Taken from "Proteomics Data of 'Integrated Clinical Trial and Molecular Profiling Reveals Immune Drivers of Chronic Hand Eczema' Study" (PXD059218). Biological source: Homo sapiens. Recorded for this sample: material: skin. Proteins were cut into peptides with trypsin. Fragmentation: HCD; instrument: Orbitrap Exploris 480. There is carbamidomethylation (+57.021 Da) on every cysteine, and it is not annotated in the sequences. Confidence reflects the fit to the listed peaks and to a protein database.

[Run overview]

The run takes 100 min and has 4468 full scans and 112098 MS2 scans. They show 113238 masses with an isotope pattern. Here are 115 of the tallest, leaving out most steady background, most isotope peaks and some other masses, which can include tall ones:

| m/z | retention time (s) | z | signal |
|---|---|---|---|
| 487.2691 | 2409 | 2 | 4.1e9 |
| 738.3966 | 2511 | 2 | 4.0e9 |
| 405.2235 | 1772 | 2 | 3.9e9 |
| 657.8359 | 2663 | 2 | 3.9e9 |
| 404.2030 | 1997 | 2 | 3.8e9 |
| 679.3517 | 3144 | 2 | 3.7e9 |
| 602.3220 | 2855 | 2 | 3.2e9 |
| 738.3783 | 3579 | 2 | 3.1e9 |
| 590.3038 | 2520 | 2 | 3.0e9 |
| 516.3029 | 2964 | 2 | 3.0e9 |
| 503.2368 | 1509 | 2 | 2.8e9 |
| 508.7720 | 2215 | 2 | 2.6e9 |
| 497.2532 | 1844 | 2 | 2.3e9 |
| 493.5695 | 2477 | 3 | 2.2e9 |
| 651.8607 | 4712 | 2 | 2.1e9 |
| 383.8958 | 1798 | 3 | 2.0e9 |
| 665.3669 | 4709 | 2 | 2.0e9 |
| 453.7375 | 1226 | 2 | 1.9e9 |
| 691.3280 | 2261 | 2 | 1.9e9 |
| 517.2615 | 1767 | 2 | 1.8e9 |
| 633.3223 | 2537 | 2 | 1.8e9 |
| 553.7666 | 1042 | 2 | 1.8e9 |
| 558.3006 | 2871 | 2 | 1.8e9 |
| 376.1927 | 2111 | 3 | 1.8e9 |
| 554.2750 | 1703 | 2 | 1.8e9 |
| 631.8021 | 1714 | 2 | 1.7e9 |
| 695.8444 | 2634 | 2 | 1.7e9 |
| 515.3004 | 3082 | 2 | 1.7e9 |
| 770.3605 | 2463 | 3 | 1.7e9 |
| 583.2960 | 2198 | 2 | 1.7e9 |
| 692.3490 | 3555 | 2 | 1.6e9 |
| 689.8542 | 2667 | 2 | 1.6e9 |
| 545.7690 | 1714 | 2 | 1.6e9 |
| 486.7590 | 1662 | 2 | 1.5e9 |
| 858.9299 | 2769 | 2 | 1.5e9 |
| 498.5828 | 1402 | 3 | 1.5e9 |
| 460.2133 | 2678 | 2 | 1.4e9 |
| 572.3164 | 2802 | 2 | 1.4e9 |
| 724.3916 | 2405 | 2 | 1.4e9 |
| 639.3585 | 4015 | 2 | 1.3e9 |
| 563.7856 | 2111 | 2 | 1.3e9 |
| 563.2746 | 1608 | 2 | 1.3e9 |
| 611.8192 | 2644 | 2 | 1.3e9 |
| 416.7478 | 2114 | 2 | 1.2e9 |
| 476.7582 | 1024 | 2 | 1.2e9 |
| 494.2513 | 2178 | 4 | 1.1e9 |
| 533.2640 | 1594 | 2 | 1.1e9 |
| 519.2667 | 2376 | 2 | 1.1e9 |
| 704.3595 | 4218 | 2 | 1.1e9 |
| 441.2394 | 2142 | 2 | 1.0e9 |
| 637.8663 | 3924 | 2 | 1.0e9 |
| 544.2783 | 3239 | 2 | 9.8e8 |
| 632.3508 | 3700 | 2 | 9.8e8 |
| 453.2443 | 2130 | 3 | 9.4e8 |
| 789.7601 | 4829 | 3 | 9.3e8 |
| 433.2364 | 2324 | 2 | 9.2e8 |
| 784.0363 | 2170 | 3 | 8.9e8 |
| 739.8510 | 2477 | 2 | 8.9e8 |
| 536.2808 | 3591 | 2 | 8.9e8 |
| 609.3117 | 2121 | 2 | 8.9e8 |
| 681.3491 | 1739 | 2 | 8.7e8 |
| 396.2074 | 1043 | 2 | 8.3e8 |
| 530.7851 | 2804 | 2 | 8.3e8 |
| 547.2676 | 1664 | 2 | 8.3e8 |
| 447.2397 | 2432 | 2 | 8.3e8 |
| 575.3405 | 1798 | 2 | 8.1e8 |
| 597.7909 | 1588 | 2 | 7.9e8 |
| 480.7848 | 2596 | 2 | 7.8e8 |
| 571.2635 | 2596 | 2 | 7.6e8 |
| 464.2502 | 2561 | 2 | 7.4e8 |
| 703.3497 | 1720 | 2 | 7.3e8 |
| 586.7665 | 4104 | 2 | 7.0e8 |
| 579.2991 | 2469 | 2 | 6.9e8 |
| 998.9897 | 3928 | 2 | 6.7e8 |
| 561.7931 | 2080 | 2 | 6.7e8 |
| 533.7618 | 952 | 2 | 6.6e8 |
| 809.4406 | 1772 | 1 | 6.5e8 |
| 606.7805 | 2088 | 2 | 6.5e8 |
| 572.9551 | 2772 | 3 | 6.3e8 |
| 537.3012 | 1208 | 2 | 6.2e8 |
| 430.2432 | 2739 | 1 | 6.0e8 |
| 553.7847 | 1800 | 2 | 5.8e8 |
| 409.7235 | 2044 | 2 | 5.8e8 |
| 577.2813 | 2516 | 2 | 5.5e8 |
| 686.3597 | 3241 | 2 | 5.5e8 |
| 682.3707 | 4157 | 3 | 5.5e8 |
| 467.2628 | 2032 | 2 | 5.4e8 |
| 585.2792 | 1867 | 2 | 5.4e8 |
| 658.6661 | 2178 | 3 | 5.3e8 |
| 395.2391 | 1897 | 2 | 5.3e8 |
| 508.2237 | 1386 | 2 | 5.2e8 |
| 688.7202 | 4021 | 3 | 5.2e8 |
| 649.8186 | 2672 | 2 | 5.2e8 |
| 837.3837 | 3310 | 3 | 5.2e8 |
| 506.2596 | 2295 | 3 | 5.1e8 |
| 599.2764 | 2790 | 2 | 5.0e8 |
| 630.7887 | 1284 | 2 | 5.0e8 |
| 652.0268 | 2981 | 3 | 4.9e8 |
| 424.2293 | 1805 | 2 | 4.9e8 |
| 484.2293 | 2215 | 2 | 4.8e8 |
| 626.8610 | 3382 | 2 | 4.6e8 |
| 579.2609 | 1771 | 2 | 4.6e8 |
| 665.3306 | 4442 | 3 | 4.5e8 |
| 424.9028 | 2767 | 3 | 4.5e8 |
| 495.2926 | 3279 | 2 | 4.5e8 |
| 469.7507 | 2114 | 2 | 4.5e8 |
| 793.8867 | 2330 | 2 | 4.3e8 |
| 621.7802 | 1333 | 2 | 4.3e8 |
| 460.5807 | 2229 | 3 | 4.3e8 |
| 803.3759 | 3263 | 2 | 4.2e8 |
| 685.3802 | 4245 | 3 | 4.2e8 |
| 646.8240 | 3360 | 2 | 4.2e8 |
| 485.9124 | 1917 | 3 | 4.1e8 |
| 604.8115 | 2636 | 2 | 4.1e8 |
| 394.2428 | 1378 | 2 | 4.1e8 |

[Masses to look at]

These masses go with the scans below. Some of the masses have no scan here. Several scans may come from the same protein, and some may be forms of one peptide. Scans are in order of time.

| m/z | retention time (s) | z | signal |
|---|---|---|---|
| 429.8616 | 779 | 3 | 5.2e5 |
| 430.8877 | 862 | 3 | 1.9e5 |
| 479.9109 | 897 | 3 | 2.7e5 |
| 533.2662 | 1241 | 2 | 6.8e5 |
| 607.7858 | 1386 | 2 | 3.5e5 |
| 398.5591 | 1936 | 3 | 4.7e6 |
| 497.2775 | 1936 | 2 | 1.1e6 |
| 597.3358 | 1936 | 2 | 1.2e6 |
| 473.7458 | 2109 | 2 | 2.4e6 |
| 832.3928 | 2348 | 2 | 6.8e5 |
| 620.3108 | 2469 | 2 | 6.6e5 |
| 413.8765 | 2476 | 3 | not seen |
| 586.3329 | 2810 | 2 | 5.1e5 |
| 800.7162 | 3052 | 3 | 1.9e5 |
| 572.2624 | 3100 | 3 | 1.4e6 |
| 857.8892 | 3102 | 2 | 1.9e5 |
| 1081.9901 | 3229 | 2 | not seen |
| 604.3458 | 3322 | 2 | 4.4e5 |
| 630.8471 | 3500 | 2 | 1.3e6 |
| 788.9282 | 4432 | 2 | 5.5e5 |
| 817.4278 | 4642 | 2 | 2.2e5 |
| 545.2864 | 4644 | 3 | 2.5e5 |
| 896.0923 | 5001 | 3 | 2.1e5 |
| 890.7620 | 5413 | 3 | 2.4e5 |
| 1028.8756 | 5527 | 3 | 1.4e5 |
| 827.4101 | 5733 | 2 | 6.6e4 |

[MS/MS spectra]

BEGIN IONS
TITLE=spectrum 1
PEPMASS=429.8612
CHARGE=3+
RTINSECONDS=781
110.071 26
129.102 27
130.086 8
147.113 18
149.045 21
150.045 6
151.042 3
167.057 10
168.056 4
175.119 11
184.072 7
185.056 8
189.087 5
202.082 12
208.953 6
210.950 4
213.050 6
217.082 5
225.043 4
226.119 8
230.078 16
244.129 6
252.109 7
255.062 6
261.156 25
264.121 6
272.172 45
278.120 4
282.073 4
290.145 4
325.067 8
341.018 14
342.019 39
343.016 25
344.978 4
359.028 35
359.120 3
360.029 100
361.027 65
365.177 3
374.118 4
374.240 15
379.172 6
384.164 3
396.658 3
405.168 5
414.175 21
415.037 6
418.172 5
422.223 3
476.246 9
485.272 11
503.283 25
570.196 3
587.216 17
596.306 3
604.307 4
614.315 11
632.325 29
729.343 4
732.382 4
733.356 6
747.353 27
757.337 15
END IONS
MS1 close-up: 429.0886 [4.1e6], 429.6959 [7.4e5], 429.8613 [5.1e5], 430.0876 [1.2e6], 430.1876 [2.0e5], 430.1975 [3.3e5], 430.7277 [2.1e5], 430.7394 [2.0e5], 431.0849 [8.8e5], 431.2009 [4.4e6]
Fragment annotation: y1+ +K 147.11, y2+ +N 261.16, y4++ +PE 244.13, b3+ +EDE 374.12, y1-H2O+ 129.10, y1-NH3+ 130.09, a2+ 217.08
Likeliest peptide: EDEGEIQPENK
P(correct): 90%
Source protein: Shootin-1 (SHTN1, A0MZ66)

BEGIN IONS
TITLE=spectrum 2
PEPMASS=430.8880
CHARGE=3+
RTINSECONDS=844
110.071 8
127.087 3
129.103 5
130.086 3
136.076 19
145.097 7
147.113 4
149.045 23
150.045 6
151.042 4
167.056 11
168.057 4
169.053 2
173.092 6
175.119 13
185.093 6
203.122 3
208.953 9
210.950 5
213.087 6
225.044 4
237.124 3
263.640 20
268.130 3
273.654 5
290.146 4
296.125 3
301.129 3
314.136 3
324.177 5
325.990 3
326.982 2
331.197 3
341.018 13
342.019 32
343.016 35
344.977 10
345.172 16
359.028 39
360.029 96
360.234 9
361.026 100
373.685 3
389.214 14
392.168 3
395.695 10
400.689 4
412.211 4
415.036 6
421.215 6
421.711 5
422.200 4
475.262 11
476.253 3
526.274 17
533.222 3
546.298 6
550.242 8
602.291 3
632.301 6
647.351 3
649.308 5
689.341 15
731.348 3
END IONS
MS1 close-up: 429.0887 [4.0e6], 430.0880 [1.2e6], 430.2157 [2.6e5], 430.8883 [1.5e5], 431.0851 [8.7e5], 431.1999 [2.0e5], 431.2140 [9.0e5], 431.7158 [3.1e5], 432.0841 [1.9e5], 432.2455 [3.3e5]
Fragment annotation: y1+ +R 175.12, y2+ +D 290.15, y3+ +V 389.21, y4+ +H 526.27, y4++ 263.64, y5+ +Y 689.34, y5++ 345.17, y6++ +T 395.70, b2-H2O+ 213.09, a3+ 331.20, immonium H 110.07, immonium Y 136.08
Likeliest peptide: TEKAATYHVDR
P(correct): 99%
Source protein: Serpin B4 (SERPINB4, P48594)

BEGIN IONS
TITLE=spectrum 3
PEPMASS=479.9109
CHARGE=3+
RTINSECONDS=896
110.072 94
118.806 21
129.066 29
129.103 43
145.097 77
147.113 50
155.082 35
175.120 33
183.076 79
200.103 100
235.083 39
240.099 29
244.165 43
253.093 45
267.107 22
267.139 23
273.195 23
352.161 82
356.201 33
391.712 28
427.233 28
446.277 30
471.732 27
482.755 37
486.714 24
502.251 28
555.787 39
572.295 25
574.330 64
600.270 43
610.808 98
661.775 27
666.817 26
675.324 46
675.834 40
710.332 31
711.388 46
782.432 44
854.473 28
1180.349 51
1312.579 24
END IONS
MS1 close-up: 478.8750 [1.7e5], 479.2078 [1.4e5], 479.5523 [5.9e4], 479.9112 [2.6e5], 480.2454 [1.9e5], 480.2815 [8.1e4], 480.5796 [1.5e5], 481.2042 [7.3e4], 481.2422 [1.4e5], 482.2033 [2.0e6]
Fragment annotation: y1+ +R 175.12, y4+ +ASL 446.28, y5+ +Q 574.33, y6+ +H 711.39, y6++ 356.20, y7+ +A 782.43, y7++ 391.71, y8++ +A 427.23, y10++ +EQ 555.79, b2+ +AQ 200.10, y9-NH3++ 482.76, y11-H2O++ 610.81, y12-NH3++ 675.32, b2-NH3+ 183.08, immonium H 110.07
Likeliest peptide: AQQEQAAHQASLR
P(correct): 99%
Source protein: Transforming acidic coiled-coil-containing protein 2 (TACC2, O95359)

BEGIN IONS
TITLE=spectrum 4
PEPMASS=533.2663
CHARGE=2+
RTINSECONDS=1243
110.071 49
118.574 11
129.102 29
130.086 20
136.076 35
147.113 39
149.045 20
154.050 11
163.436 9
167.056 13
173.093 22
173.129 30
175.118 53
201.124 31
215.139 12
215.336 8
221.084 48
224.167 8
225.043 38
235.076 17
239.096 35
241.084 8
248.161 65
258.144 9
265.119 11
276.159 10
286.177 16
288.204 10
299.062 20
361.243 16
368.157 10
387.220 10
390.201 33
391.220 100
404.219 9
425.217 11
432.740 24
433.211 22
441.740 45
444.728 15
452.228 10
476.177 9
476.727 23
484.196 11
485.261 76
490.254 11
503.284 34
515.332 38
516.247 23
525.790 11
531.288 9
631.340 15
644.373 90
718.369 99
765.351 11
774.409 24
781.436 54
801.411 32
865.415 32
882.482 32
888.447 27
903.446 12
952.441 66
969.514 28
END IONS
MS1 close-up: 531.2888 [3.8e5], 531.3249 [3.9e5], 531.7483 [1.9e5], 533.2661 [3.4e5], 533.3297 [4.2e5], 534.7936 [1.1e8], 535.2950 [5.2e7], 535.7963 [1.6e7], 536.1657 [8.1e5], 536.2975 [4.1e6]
Fragment annotation: y1+ +K 147.11, y2+ +E 276.16, y3+ +N 390.20, y4+ +L 503.28, y5+ +Q 631.34, y6+ +S 718.37, y7+ +M(+15.99) 865.42, y7++ 433.21, y8+ +S 952.44, y8++ 476.73, b2+ +LS 201.12, y1-H2O+ 129.10, y1-NH3+ 130.09, y2-H2O+ 258.14, y7-CH4SO+ 801.41, y8-CH4SO+ 888.45, y8-CH4SO++ 444.73, a2+ 173.13
Likeliest peptide: LSM(+15.99)SQLNEK
P(correct): 99%
Source protein: ATP-dependent RNA helicase A (DHX9, Q08211)

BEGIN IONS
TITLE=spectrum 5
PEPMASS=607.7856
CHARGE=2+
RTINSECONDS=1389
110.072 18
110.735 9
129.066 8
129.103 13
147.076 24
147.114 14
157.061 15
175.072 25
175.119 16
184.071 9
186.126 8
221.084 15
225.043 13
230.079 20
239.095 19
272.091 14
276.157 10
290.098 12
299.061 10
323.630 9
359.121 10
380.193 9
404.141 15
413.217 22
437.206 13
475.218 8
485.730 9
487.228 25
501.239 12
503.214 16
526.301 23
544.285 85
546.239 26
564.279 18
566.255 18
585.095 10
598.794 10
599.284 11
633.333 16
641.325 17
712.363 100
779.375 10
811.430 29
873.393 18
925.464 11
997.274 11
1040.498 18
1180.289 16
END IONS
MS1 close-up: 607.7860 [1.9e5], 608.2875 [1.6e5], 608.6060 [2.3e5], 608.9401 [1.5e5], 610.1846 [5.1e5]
Fragment annotation: y1+ +K 147.11, y2+ +E 276.16, y3+ +H 413.22, y4+ +L 526.30, y5+ +D 641.33, y6+ +A 712.36, y7+ +V 811.43, y8+ +N 925.46, y9+ +D 1040.50, y10++ +S 564.28, b2+ +SS 175.07, b3+ +D 290.10, b4+ +N 404.14, b5+ +V 503.21, y1-H2O+ 129.10, b2-H2O+ 157.06, b3-H2O+ 272.09, a2+ 147.08, a5+ 475.22, prec-NH3++ 599.28, int. DN 230.08, int. LHE 380.19, immonium H 110.07
Likeliest peptide: SSDNVADLHEK
P(correct): 99%
Source protein: Proteasome subunit beta type-5 (PSMB5, P28074)

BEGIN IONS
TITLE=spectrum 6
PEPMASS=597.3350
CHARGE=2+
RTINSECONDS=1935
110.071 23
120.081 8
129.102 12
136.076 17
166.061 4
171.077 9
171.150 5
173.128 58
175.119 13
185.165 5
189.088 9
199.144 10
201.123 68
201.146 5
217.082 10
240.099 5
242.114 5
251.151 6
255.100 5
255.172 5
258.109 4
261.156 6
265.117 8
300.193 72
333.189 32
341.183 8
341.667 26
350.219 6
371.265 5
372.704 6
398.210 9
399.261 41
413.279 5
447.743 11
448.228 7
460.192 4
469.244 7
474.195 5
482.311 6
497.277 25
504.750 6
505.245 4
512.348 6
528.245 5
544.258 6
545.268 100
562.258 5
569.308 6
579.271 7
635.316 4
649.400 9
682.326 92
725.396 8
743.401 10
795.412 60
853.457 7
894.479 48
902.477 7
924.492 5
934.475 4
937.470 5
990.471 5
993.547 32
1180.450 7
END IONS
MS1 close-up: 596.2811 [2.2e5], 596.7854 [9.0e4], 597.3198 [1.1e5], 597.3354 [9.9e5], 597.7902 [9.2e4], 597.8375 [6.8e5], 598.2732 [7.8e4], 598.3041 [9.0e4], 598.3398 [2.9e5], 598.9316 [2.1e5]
Fragment annotation: y1+ +R 175.12, y3+ +TG 333.19, y5+ +PD 545.27, y6+ +H 682.33, y6++ 341.67, y7+ +I 795.41, y7++ 398.21, y8+ +V 894.48, y8++ 447.74, y9+ +V 993.55, y9++ 497.28, b2+ +SI 201.12, b3+ +V 300.19, b4+ +V 399.26, b5+ +I 512.35, b6+ +H 649.40, y5-NH3+ 528.25, a2+ 173.13, a4+ 371.27, int. VV-CO 171.15, int. DT-CO 189.09, int. VV 199.14, int. DT 217.08, int. IH 251.15, int. VIH 350.22, immonium H 110.07
Likeliest peptide: SIVVIHPDTGR
P(correct): 99%
Source protein: Periplakin (PPL, O60437)

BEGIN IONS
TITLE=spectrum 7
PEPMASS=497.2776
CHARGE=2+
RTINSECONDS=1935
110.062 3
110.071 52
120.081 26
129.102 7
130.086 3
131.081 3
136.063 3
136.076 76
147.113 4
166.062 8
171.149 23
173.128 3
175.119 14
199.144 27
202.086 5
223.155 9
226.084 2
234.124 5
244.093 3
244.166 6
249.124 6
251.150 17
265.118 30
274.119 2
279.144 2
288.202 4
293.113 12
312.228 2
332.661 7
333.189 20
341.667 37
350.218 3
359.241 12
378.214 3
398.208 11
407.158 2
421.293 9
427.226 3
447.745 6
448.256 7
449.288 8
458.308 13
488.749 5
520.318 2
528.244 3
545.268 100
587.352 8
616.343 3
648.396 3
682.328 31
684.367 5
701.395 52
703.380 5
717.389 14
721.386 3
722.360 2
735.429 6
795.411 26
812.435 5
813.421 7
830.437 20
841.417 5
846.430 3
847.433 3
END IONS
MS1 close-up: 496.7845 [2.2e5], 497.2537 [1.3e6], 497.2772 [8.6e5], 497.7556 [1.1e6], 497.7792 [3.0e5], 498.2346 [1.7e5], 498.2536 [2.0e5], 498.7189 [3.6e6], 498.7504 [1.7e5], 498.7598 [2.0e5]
Against scan 6, the neutral mass is about 200.11 Da lighter. The two peak together, so the shorter may have broken off the longer in the ion source. Recurring here: scan 6's y1+, y3+, y5+, y6+, y6++, y7+, y7++ and y8++. Shifted by that mass: that scan's b4+ to 199.14 (b2+ here), b5+ to 312.23 (b3+ here), b6+ to 449.29 (b4+ here).
Fragment annotation: y1+ +R 175.12, y3+ +TG 333.19, y5+ +PD 545.27, y6+ +H 682.33, y6++ 341.67, y7+ +I 795.41, y7++ 398.21, y8++ +V 447.75, b2+ +VV 199.14, b3+ +I 312.23, b4+ +H 449.29, y5-NH3+ 528.24, y6-H2O++ 332.66, a2+ 171.15, a4+ 421.29, int. IH-CO 223.16, int. IH 251.15, int. VIH 350.22, immonium H 110.07
Likeliest peptide: VVIHPDTGR
P(correct): 99%
Source protein: Periplakin (PPL, O60437)

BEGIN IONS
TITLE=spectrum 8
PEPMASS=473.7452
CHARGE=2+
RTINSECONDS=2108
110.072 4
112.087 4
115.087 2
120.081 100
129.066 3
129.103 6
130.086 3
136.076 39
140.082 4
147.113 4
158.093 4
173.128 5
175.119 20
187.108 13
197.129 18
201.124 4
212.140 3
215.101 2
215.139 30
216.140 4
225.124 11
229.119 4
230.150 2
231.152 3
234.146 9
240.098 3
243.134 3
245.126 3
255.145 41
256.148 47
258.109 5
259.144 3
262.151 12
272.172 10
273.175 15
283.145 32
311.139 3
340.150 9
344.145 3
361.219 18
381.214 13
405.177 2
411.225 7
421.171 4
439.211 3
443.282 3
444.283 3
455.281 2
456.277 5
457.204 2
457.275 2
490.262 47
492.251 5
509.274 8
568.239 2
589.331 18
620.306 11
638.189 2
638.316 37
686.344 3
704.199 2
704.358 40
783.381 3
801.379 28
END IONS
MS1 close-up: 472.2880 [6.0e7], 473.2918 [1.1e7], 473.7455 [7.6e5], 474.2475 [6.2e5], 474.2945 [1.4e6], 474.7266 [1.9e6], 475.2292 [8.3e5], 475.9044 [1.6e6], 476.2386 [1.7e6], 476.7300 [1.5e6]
Fragment annotation: y1+ +R 175.12, y2+ +S 262.15, y3+ +V 361.22, y4+ +E 490.26, y5+ +V 589.33, y6+ +D 704.36, b2+ +EL 243.13, y1-NH3+ 158.09, y2-NH3+ 245.13, y6-H2O+ 686.34, b2-H2O+ 225.12, b3-H2O+ 340.15, a2+ 215.14, int. DVE 344.15, immonium R-NH3 112.09
Likeliest peptide: ELDVEVSR
P(correct): 99%
Source protein: Periplakin (PPL, O60437)
Probable second peptide in the scan: FYEQFSK, charge 2, m/z 474.73; its peaks: y1+ 147.11, y2+ 234.15, b2+ 311.14, y3+ 381.21, y4+ 509.27, b4+ 568.24, y5+ 638.32, y6+ 801.38

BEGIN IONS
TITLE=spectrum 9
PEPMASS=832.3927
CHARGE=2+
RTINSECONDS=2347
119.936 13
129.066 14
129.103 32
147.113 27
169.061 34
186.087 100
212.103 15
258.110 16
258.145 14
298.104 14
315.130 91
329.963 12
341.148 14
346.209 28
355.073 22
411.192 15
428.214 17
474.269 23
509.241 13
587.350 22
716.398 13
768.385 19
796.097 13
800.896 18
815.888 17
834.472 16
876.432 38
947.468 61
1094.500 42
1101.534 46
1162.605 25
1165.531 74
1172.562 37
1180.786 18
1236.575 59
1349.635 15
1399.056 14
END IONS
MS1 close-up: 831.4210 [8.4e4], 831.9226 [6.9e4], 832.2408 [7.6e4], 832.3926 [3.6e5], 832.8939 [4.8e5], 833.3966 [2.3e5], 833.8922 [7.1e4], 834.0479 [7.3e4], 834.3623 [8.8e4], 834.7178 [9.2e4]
Fragment annotation: y1+ +K 147.11, y3+ +AQ 346.21, y4+ +Q 474.27, y5+ +L 587.35, y6+ +E 716.40, y7+ +C 876.43, y8+ +A 947.47, y9+ +M(+15.99) 1094.50, y10+ +A 1165.53, y11+ +A 1236.58, b2+ +GQ 186.09, b3+ +E 315.13, b4+ +L 428.21, y1-H2O+ 129.10, y2-NH3+ 258.15, y10-CH4SO+ 1101.53, b2-NH3+ 169.06, b3-NH3+ 298.10, b4-NH3+ 411.19, int. QE 258.11
Likeliest peptide: GQELAAM(+15.99)ACELQAQK
P(correct): 99%
Source protein: Periplakin (PPL, O60437)

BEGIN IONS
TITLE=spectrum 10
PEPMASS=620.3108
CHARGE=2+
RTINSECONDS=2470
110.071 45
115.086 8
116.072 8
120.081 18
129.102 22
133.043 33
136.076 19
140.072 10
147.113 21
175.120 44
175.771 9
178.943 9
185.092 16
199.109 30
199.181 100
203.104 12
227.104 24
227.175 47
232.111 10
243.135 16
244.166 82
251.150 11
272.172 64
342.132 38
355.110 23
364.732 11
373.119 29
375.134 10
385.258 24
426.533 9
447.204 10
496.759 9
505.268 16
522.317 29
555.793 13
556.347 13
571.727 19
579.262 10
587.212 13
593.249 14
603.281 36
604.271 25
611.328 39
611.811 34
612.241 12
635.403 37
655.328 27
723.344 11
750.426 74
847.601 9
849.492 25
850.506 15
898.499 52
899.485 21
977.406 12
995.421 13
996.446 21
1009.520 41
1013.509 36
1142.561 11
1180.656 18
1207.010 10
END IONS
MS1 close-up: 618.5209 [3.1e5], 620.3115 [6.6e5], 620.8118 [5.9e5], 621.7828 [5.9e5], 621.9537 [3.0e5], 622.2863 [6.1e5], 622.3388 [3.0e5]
Fragment annotation: y1+ +R 175.12, y2+ +P 272.17, y3+ +L 385.26, y4+ +H 522.32, y5+ +L 635.40, y6+ +D 750.43, y7+ +V 849.49, y8+ +C 1009.52, y8++ 505.27, y9++ +T 555.79, y8-NH3++ 496.76, b3-H2O+ 373.12, b5-H2O+ 587.21, a2+ 203.10, int. CVD 375.13, immonium H 110.07, immonium C(cam) 133.04
Likeliest peptide: ETCVDLHLPR
P(correct): 99%
Source protein: Serpin B4 (SERPINB4, P48594)

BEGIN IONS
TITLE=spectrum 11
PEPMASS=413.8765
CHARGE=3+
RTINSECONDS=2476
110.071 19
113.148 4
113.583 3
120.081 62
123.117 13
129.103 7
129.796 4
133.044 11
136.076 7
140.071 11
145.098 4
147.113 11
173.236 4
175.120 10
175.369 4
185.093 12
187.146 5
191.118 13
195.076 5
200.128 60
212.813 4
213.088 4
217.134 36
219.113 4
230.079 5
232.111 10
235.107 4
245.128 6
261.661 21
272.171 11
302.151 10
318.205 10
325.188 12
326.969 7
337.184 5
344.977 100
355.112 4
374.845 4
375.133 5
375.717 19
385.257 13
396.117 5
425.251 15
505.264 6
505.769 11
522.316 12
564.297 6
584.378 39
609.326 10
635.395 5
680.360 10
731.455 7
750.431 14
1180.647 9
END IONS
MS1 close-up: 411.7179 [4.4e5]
Same neutral mass as scan 10, in a different charge state and at about the same time. The peaks in common include that scan's y1+, y2+, y3+, y4+, y5+, y6+ and y8++.
Fragment annotation: y1+ +R 175.12, y2+ +P 272.17, y3+ +L 385.26, y4+ +H 522.32, y4++ 261.66, y5+ +L 635.40, y5++ 318.21, y6+ +D 750.43, y6++ 375.72, y7++ +V 425.25, y8++ +C 505.26, b2-H2O+ 213.09, int. CVD 375.13, immonium H 110.07, immonium C(cam) 133.04
Likeliest peptide: ETCVDLHLPR
P(correct): 99%
Source protein: Serpin B4 (SERPINB4, P48594)

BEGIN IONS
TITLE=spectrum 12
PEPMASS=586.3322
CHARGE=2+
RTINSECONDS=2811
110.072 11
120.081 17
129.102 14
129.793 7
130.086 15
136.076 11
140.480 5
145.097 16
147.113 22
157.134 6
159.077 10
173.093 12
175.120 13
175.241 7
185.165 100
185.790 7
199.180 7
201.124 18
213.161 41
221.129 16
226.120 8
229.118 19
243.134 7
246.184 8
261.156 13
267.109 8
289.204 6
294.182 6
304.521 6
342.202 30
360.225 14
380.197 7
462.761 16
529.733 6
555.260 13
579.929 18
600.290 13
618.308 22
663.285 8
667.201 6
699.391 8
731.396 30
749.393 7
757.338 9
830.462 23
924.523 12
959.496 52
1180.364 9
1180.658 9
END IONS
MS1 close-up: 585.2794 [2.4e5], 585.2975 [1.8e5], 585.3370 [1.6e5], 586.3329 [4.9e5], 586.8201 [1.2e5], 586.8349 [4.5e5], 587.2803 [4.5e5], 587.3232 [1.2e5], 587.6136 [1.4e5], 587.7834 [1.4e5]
Fragment annotation: y1+ +K 147.11, y2+ +N 261.16, y3+ +V 360.23, y5+ +EE 618.31, y6+ +I 731.40, y7+ +V 830.46, y8+ +E 959.50, b2+ +LV 213.16, b3+ +E 342.20, y1-H2O+ 129.10, y1-NH3+ 130.09, y5-H2O+ 600.29, a2+ 185.17, int. VE-CO 201.12, int. VE 229.12, int. IE 243.13
Likeliest peptide: LVEVIEEVNK
P(correct): 99%
Source protein: Shootin-1 (SHTN1, A0MZ66)

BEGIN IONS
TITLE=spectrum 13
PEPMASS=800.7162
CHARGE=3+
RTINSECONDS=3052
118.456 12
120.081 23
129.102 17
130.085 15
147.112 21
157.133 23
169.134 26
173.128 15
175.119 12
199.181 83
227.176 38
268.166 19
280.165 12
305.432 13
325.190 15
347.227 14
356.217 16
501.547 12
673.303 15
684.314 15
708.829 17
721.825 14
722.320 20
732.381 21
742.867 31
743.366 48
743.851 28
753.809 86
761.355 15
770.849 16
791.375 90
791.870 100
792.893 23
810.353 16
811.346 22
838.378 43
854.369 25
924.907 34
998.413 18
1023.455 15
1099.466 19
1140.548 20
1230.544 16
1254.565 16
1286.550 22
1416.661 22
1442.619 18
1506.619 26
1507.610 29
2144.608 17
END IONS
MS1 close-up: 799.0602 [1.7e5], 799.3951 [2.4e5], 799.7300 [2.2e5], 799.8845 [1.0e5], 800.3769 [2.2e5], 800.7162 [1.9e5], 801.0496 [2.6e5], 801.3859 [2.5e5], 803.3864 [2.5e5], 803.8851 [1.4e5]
Fragment annotation: y1+ +R 175.12, y5+ 684.31, y7+ +PG 838.38, y8+ +C 998.41, y9+ +T 1099.47, y12+ +PYM(+15.99) 1506.62, y12++ 753.81, y13++ +L 810.35, y16++ +AAS 924.91, b2+ +LI 227.18, b3+ +E 356.22, y12-CH4SO+ 1442.62, a2+ 199.18, int. PVA 268.17, y12+ iso1 1507.61
Likeliest peptide: LIEPVAASLPYM(+15.99)TCPGNHEER
P(correct): 99%
Source protein: Acid phosphatase type 7 (ACP7, Q6ZNF0)

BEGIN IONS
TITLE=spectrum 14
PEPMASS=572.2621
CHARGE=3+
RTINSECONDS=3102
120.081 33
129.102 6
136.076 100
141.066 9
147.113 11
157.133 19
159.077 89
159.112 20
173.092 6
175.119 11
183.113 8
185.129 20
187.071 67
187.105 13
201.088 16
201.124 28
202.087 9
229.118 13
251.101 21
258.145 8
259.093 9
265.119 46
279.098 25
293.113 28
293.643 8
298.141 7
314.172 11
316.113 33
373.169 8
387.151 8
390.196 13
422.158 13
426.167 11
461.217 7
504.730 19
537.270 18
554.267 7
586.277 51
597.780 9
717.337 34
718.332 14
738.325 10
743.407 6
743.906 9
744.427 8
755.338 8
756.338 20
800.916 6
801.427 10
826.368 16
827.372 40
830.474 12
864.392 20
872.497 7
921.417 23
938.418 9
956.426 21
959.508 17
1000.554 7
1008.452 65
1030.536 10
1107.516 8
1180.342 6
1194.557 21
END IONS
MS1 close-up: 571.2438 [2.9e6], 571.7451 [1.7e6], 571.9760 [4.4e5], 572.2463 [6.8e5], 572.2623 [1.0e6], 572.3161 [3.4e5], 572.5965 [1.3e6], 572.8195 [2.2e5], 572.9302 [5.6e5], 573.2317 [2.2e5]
Fragment annotation: y1+ +R 175.12, y5+ 717.34, y6+ +F 864.39, y7+ +G 921.42, y7++ 461.22, y8+ +S 1008.45, y8++ 504.73, y9+ +V 1107.52, y9++ 554.27, y10+ +S 1194.56, y10++ 597.78, b2+ +YE 293.11, b3+ +E 422.16, a2+ 265.12, immonium F 120.08, immonium Y 136.08
Likeliest peptide: YEEVSVSGFEEFHR
P(correct): 99%
Source protein: Thioredoxin domain-containing protein 17 (TXNDC17, Q9BRA2)

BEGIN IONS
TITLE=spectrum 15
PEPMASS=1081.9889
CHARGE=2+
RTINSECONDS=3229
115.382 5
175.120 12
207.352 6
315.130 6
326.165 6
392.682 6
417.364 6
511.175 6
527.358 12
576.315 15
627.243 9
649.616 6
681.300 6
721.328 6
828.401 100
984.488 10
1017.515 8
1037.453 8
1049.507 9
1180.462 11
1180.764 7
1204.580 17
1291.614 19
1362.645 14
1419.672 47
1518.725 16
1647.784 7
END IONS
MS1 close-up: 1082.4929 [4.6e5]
Fragment annotation: y1+ +R 175.12, y7+ 828.40, y9+ +GV 984.49, y11+ +GY 1204.58, y12+ +S 1291.61, y13+ +A 1362.65, y14+ +G 1419.67, y15+ +V 1518.73, y16+ +E 1647.78, b3+ +AEN 315.13, b6-H2O+ 627.24
Likeliest peptide: AENNSEVGASGYGVPGPTWDR
P(correct): 99%
Source protein: ATP-dependent RNA helicase A (DHX9, Q08211)

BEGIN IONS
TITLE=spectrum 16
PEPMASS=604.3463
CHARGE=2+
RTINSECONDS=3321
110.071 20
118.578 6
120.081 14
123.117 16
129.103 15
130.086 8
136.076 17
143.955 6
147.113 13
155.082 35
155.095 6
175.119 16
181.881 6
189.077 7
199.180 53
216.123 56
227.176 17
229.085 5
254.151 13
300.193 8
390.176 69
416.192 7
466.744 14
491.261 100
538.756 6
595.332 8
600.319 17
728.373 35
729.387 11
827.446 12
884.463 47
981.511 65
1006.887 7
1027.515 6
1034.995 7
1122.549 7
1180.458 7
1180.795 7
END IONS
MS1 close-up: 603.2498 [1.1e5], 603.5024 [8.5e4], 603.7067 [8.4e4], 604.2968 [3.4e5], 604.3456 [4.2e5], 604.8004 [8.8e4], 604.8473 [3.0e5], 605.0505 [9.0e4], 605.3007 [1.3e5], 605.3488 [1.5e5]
Fragment annotation: y1+ +R 175.12, y4+ +YVY 600.32, y5+ +Q 728.37, y6+ +V 827.45, y7+ +G 884.46, y8+ +P 981.51, y8++ 491.26, b2+ +LL 227.18, a2+ 199.18, int. PG 155.08, int. PGV 254.15, immonium Y 136.08
Likeliest peptide: LLPGVQYVYR
P(correct): 99%
Source protein: Acid phosphatase type 7 (ACP7, Q6ZNF0)

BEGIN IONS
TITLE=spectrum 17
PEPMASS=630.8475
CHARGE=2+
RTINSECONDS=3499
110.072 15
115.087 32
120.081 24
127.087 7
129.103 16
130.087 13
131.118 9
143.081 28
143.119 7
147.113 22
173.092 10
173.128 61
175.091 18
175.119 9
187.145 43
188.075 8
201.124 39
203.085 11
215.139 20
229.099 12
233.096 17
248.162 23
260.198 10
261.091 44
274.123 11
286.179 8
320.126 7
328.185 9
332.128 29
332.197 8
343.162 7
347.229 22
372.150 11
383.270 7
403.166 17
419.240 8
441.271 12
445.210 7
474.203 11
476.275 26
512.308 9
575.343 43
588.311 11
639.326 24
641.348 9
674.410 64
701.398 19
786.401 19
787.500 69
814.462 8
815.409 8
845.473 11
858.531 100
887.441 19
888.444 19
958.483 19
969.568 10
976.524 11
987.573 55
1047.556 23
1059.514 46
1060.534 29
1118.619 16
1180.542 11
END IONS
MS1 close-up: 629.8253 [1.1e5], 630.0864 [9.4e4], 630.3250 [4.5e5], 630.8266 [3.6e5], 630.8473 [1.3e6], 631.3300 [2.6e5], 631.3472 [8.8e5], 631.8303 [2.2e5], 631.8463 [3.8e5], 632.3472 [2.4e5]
Fragment annotation: y1+ +K 147.11, y2+ +T 248.16, y3+ +V 347.23, y4+ +E 476.28, y5+ +V 575.34, y6+ +V 674.41, y7+ +L 787.50, y8+ +A 858.53, y9+ +E 987.57, y10+ +M 1118.62, b2+ +AA 143.08, b3+ +M 274.12, b4+ +E 403.17, b5+ +A 474.20, y1-H2O+ 129.10, y1-NH3+ 130.09, y9-H2O+ 969.57, a2+ 115.09, int. VT-CO 173.13, int. AM-CO 175.09, int. VT 201.12, int. AM 203.09, int. ME-CO 233.10, int. ME 261.09, int. VVE 328.19, int. AME 332.13, int. LVVE 441.27, int. MEAL 445.21
Likeliest peptide: AAMEALVVEVTK
P(correct): 99%
Source protein: ATP-dependent RNA helicase A (DHX9, Q08211)

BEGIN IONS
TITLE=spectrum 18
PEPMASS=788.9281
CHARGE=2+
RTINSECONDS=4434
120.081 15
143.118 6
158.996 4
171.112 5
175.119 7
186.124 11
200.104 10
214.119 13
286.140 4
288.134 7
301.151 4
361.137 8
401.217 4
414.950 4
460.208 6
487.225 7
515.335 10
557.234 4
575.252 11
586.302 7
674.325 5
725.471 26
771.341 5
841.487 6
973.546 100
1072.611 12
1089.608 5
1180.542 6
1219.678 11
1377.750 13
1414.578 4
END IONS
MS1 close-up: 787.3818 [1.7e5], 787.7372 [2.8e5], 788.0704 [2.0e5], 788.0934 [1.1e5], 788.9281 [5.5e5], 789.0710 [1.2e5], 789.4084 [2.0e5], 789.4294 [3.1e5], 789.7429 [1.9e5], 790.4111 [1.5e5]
Fragment annotation: y1+ +R 175.12, y5+ 515.34, y9+ 973.55, y10+ +V 1072.61, y11+ +F 1219.68, y13+ +GT 1377.75, b2+ +AQ 200.10, b5-H2O+ 487.23, b6-H2O+ 586.30, int. GI-CO 143.12, int. GI 171.11, immonium F 120.08
Likeliest peptide: AQGTFVPFVDGGILR
P(correct): 90%
Source protein: Acid phosphatase type 7 (ACP7, Q6ZNF0)

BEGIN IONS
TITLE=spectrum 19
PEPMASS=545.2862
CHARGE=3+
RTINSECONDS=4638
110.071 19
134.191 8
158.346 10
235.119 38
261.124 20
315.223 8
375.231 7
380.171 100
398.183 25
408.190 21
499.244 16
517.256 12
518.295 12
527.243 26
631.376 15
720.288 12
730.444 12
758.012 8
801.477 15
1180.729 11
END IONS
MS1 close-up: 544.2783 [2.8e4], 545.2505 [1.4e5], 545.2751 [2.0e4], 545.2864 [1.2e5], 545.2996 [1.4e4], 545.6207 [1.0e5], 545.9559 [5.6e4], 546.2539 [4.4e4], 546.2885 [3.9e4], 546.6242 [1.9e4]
Fragment annotation: y5+ 518.30, y6+ +L 631.38, y7+ +V 730.44, y8+ +A 801.48, b6+ 720.29, b5-CH4SO+ 527.24
Likeliest peptide: DM(+15.99)SIQELAVLVSGQK
P(correct): 90%
Source protein: Periplakin (PPL, O60437)

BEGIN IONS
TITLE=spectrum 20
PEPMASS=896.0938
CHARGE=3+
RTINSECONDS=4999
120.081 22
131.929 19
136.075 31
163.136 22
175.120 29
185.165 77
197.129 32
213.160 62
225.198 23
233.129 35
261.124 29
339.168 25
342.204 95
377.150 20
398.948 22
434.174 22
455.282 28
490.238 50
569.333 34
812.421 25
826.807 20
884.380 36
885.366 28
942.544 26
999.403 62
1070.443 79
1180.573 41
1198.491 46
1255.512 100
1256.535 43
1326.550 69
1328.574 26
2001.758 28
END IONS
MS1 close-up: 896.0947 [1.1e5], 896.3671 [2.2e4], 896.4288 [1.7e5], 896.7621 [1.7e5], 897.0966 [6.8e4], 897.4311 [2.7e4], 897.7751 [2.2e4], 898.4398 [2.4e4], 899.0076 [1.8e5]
Fragment annotation: y1+ +R 175.12, y3+ +WE 490.24, y6+ +CSF 884.38, y7+ +D 999.40, y8+ +A 1070.44, y10+ +GA 1198.49, y11+ +G 1255.51, y12+ +A 1326.55, b2+ +VI 213.16, b3+ +E 342.20, b4+ +I 455.28, b5+ +N 569.33, b8+ +PYL 942.54, y6-NH3++ 434.17, b7-NH3+ 812.42, a2+ 185.17, int. PY-CO 233.13, int. PY 261.12, int. GTM(+15.99)A 377.15, immonium F 120.08, immonium Y 136.08
Likeliest peptide: VIEINPYLLGTM(+15.99)AGGAADCSFWER
P(correct): 99%
Source protein: Proteasome subunit beta type-5 (PSMB5, P28074)

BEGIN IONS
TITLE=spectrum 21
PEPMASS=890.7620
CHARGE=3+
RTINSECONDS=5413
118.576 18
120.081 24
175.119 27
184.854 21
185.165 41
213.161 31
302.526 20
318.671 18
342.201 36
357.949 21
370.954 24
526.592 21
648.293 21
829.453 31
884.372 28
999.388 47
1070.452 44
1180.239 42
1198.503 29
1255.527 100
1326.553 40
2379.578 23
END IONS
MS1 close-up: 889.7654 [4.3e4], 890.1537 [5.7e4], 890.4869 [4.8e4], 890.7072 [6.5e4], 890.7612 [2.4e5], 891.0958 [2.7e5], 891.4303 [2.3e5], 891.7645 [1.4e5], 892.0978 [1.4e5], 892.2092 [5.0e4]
Compared with scan 20, the neutral mass is about 16.00 Da lighter. Recurring here: scan 20's b3+, y1+, y6+, y7+, y8+, y10+, y11+ and y12+.
Fragment annotation: y1+ +R 175.12, y6+ 884.37, y7+ +D 999.39, y8+ +A 1070.45, y10+ +GA 1198.50, y11+ +G 1255.53, y12+ +A 1326.55, b2+ +VI 213.16, b3+ +E 342.20, b7+ 829.45, a2+ 185.17, immonium F 120.08
Likeliest peptide: VIEINPYLLGTMAGGAADCSFWER
P(correct): 90%
Source protein: Proteasome subunit beta type-5 (PSMB5, P28074)

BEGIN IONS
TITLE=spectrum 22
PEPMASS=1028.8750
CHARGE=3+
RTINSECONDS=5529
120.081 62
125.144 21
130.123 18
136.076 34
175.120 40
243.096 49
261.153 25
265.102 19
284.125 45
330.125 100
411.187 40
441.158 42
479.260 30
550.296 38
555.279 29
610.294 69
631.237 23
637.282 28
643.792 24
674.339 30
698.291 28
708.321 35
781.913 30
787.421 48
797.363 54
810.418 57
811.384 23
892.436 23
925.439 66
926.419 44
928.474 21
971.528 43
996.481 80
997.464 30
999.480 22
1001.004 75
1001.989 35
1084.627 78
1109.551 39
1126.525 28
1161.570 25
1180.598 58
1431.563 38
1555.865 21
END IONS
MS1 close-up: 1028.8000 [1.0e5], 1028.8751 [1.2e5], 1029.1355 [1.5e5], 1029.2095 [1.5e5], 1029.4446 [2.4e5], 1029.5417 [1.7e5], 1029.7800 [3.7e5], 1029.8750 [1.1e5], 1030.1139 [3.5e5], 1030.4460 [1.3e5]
Fragment annotation: y1+ +R 175.12, y5+ 610.29, y7+ +SL 810.42, y8+ +D 925.44, y9+ +A 996.48, y10+ +L 1109.55, y10++ 555.28, y11+ +A 1180.60, y19++ 1001.00, b9+ 971.53, b10+ +I 1084.63, y13-NH3++ 674.34, int. PPTD 411.19, int. PPTDPE 637.28, immonium F 120.08, immonium Y 136.08
Likeliest peptide: LIAPAVCFVIPPTDPEALALADSLGSQYR
P(correct): 90%
Source protein: Periplakin (PPL, O60437)

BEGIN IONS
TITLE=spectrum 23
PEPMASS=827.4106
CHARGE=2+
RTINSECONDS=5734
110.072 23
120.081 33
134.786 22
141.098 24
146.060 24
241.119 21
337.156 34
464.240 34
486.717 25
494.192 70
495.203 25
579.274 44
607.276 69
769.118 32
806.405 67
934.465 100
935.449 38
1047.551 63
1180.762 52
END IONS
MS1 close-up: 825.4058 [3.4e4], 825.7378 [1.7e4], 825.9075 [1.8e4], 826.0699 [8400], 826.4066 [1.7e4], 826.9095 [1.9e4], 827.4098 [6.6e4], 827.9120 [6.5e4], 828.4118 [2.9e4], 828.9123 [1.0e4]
Fragment annotation: y9+ 1047.55, b5+ 607.28, a5+ 579.27, immonium F 120.08
Likeliest peptide: KDFESSMNVVQEIK
P(correct): 60%
Source protein: Protein associated with UVRAG as autophagy enhancer (RUBCNL, Q9H714), if the peptide is right

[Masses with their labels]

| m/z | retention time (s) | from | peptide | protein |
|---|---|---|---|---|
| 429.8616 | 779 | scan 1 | EDEGEIQPENK | SHTN1 |
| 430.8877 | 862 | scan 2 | TEKAATYHVDR | SERPINB4 |
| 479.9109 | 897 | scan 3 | AQQEQAAHQASLR | TACC2 |
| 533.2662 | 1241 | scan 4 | LSM(+15.99)SQLNEK | DHX9 |
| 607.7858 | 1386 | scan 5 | SSDNVADLHEK | PSMB5 |
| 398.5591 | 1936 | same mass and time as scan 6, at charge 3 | SIVVIHPDTGR | PPL |
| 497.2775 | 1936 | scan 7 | VVIHPDTGR | PPL |
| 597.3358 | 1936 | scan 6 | SIVVIHPDTGR | PPL |
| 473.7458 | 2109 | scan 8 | ELDVEVSR | PPL |
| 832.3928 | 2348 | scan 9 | GQELAAM(+15.99)ACELQAQK | PPL |
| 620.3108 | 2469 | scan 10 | ETCVDLHLPR | SERPINB4 |
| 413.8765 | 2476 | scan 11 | ETCVDLHLPR | SERPINB4 |
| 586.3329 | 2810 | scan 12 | LVEVIEEVNK | SHTN1 |
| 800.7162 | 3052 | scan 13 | LIEPVAASLPYM(+15.99)TCPGNHEER | ACP7 |
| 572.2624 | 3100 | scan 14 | YEEVSVSGFEEFHR | TXNDC17 |
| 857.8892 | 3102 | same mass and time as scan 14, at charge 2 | YEEVSVSGFEEFHR | TXNDC17 |
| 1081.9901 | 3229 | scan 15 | AENNSEVGASGYGVPGPTWDR | DHX9 |
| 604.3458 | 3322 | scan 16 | LLPGVQYVYR | ACP7 |
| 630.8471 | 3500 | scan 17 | AAMEALVVEVTK | DHX9 |
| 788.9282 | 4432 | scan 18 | AQGTFVPFVDGGILR | ACP7 |
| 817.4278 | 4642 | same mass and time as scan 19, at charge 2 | DM(+15.99)SIQELAVLVSGQK | PPL |
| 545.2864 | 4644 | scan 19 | DM(+15.99)SIQELAVLVSGQK | PPL |
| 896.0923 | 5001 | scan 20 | VIEINPYLLGTM(+15.99)AGGAADCSFWER | PSMB5 |
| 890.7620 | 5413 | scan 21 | VIEINPYLLGTMAGGAADCSFWER | PSMB5 |
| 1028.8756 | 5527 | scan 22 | LIAPAVCFVIPPTDPEALALADSLGSQYR | PPL |
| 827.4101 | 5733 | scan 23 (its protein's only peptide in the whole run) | KDFESSMNVVQEIK (uncertain) | RUBCNL, if the peptide is right (rests on one peptide) |

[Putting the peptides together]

- Scans 1 and 12: 2 peptides of Shootin-1 (SHTN1, A0MZ66). These scans cover residues 172-181 and 606-616 of its 631 residues.
- Scans 2, 10 and 11: 2 peptides of Serpin B4 (SERPINB4, P48594). These scans cover residues 67-77 and 277-286 of its 390 residues.
- Scans 4, 15 and 17: 3 peptides of ATP-dependent RNA helicase A (DHX9, Q08211). These scans cover residues 121-141, 622-630 and 1105-1116 of its 1270 residues.
- Scans 5, 20 and 21: 2 peptides of Proteasome subunit beta type-5 (PSMB5, P28074). These scans cover residues 93-116 and 247-257 of its 263 residues.
- Scans 6, 7, 8, 9, 19 and 22: 6 peptides of Periplakin (PPL, O60437). These scans cover residues 443-471, 652-666, 1532-1539, 1657-1667 and 1742-1756 of its 1756 residues.
- Scans 13, 16 and 18: 3 peptides of Acid phosphatase type 7 (ACP7, Q6ZNF0). These scans cover residues 74-88, 101-110 and 189-209 of its 438 residues.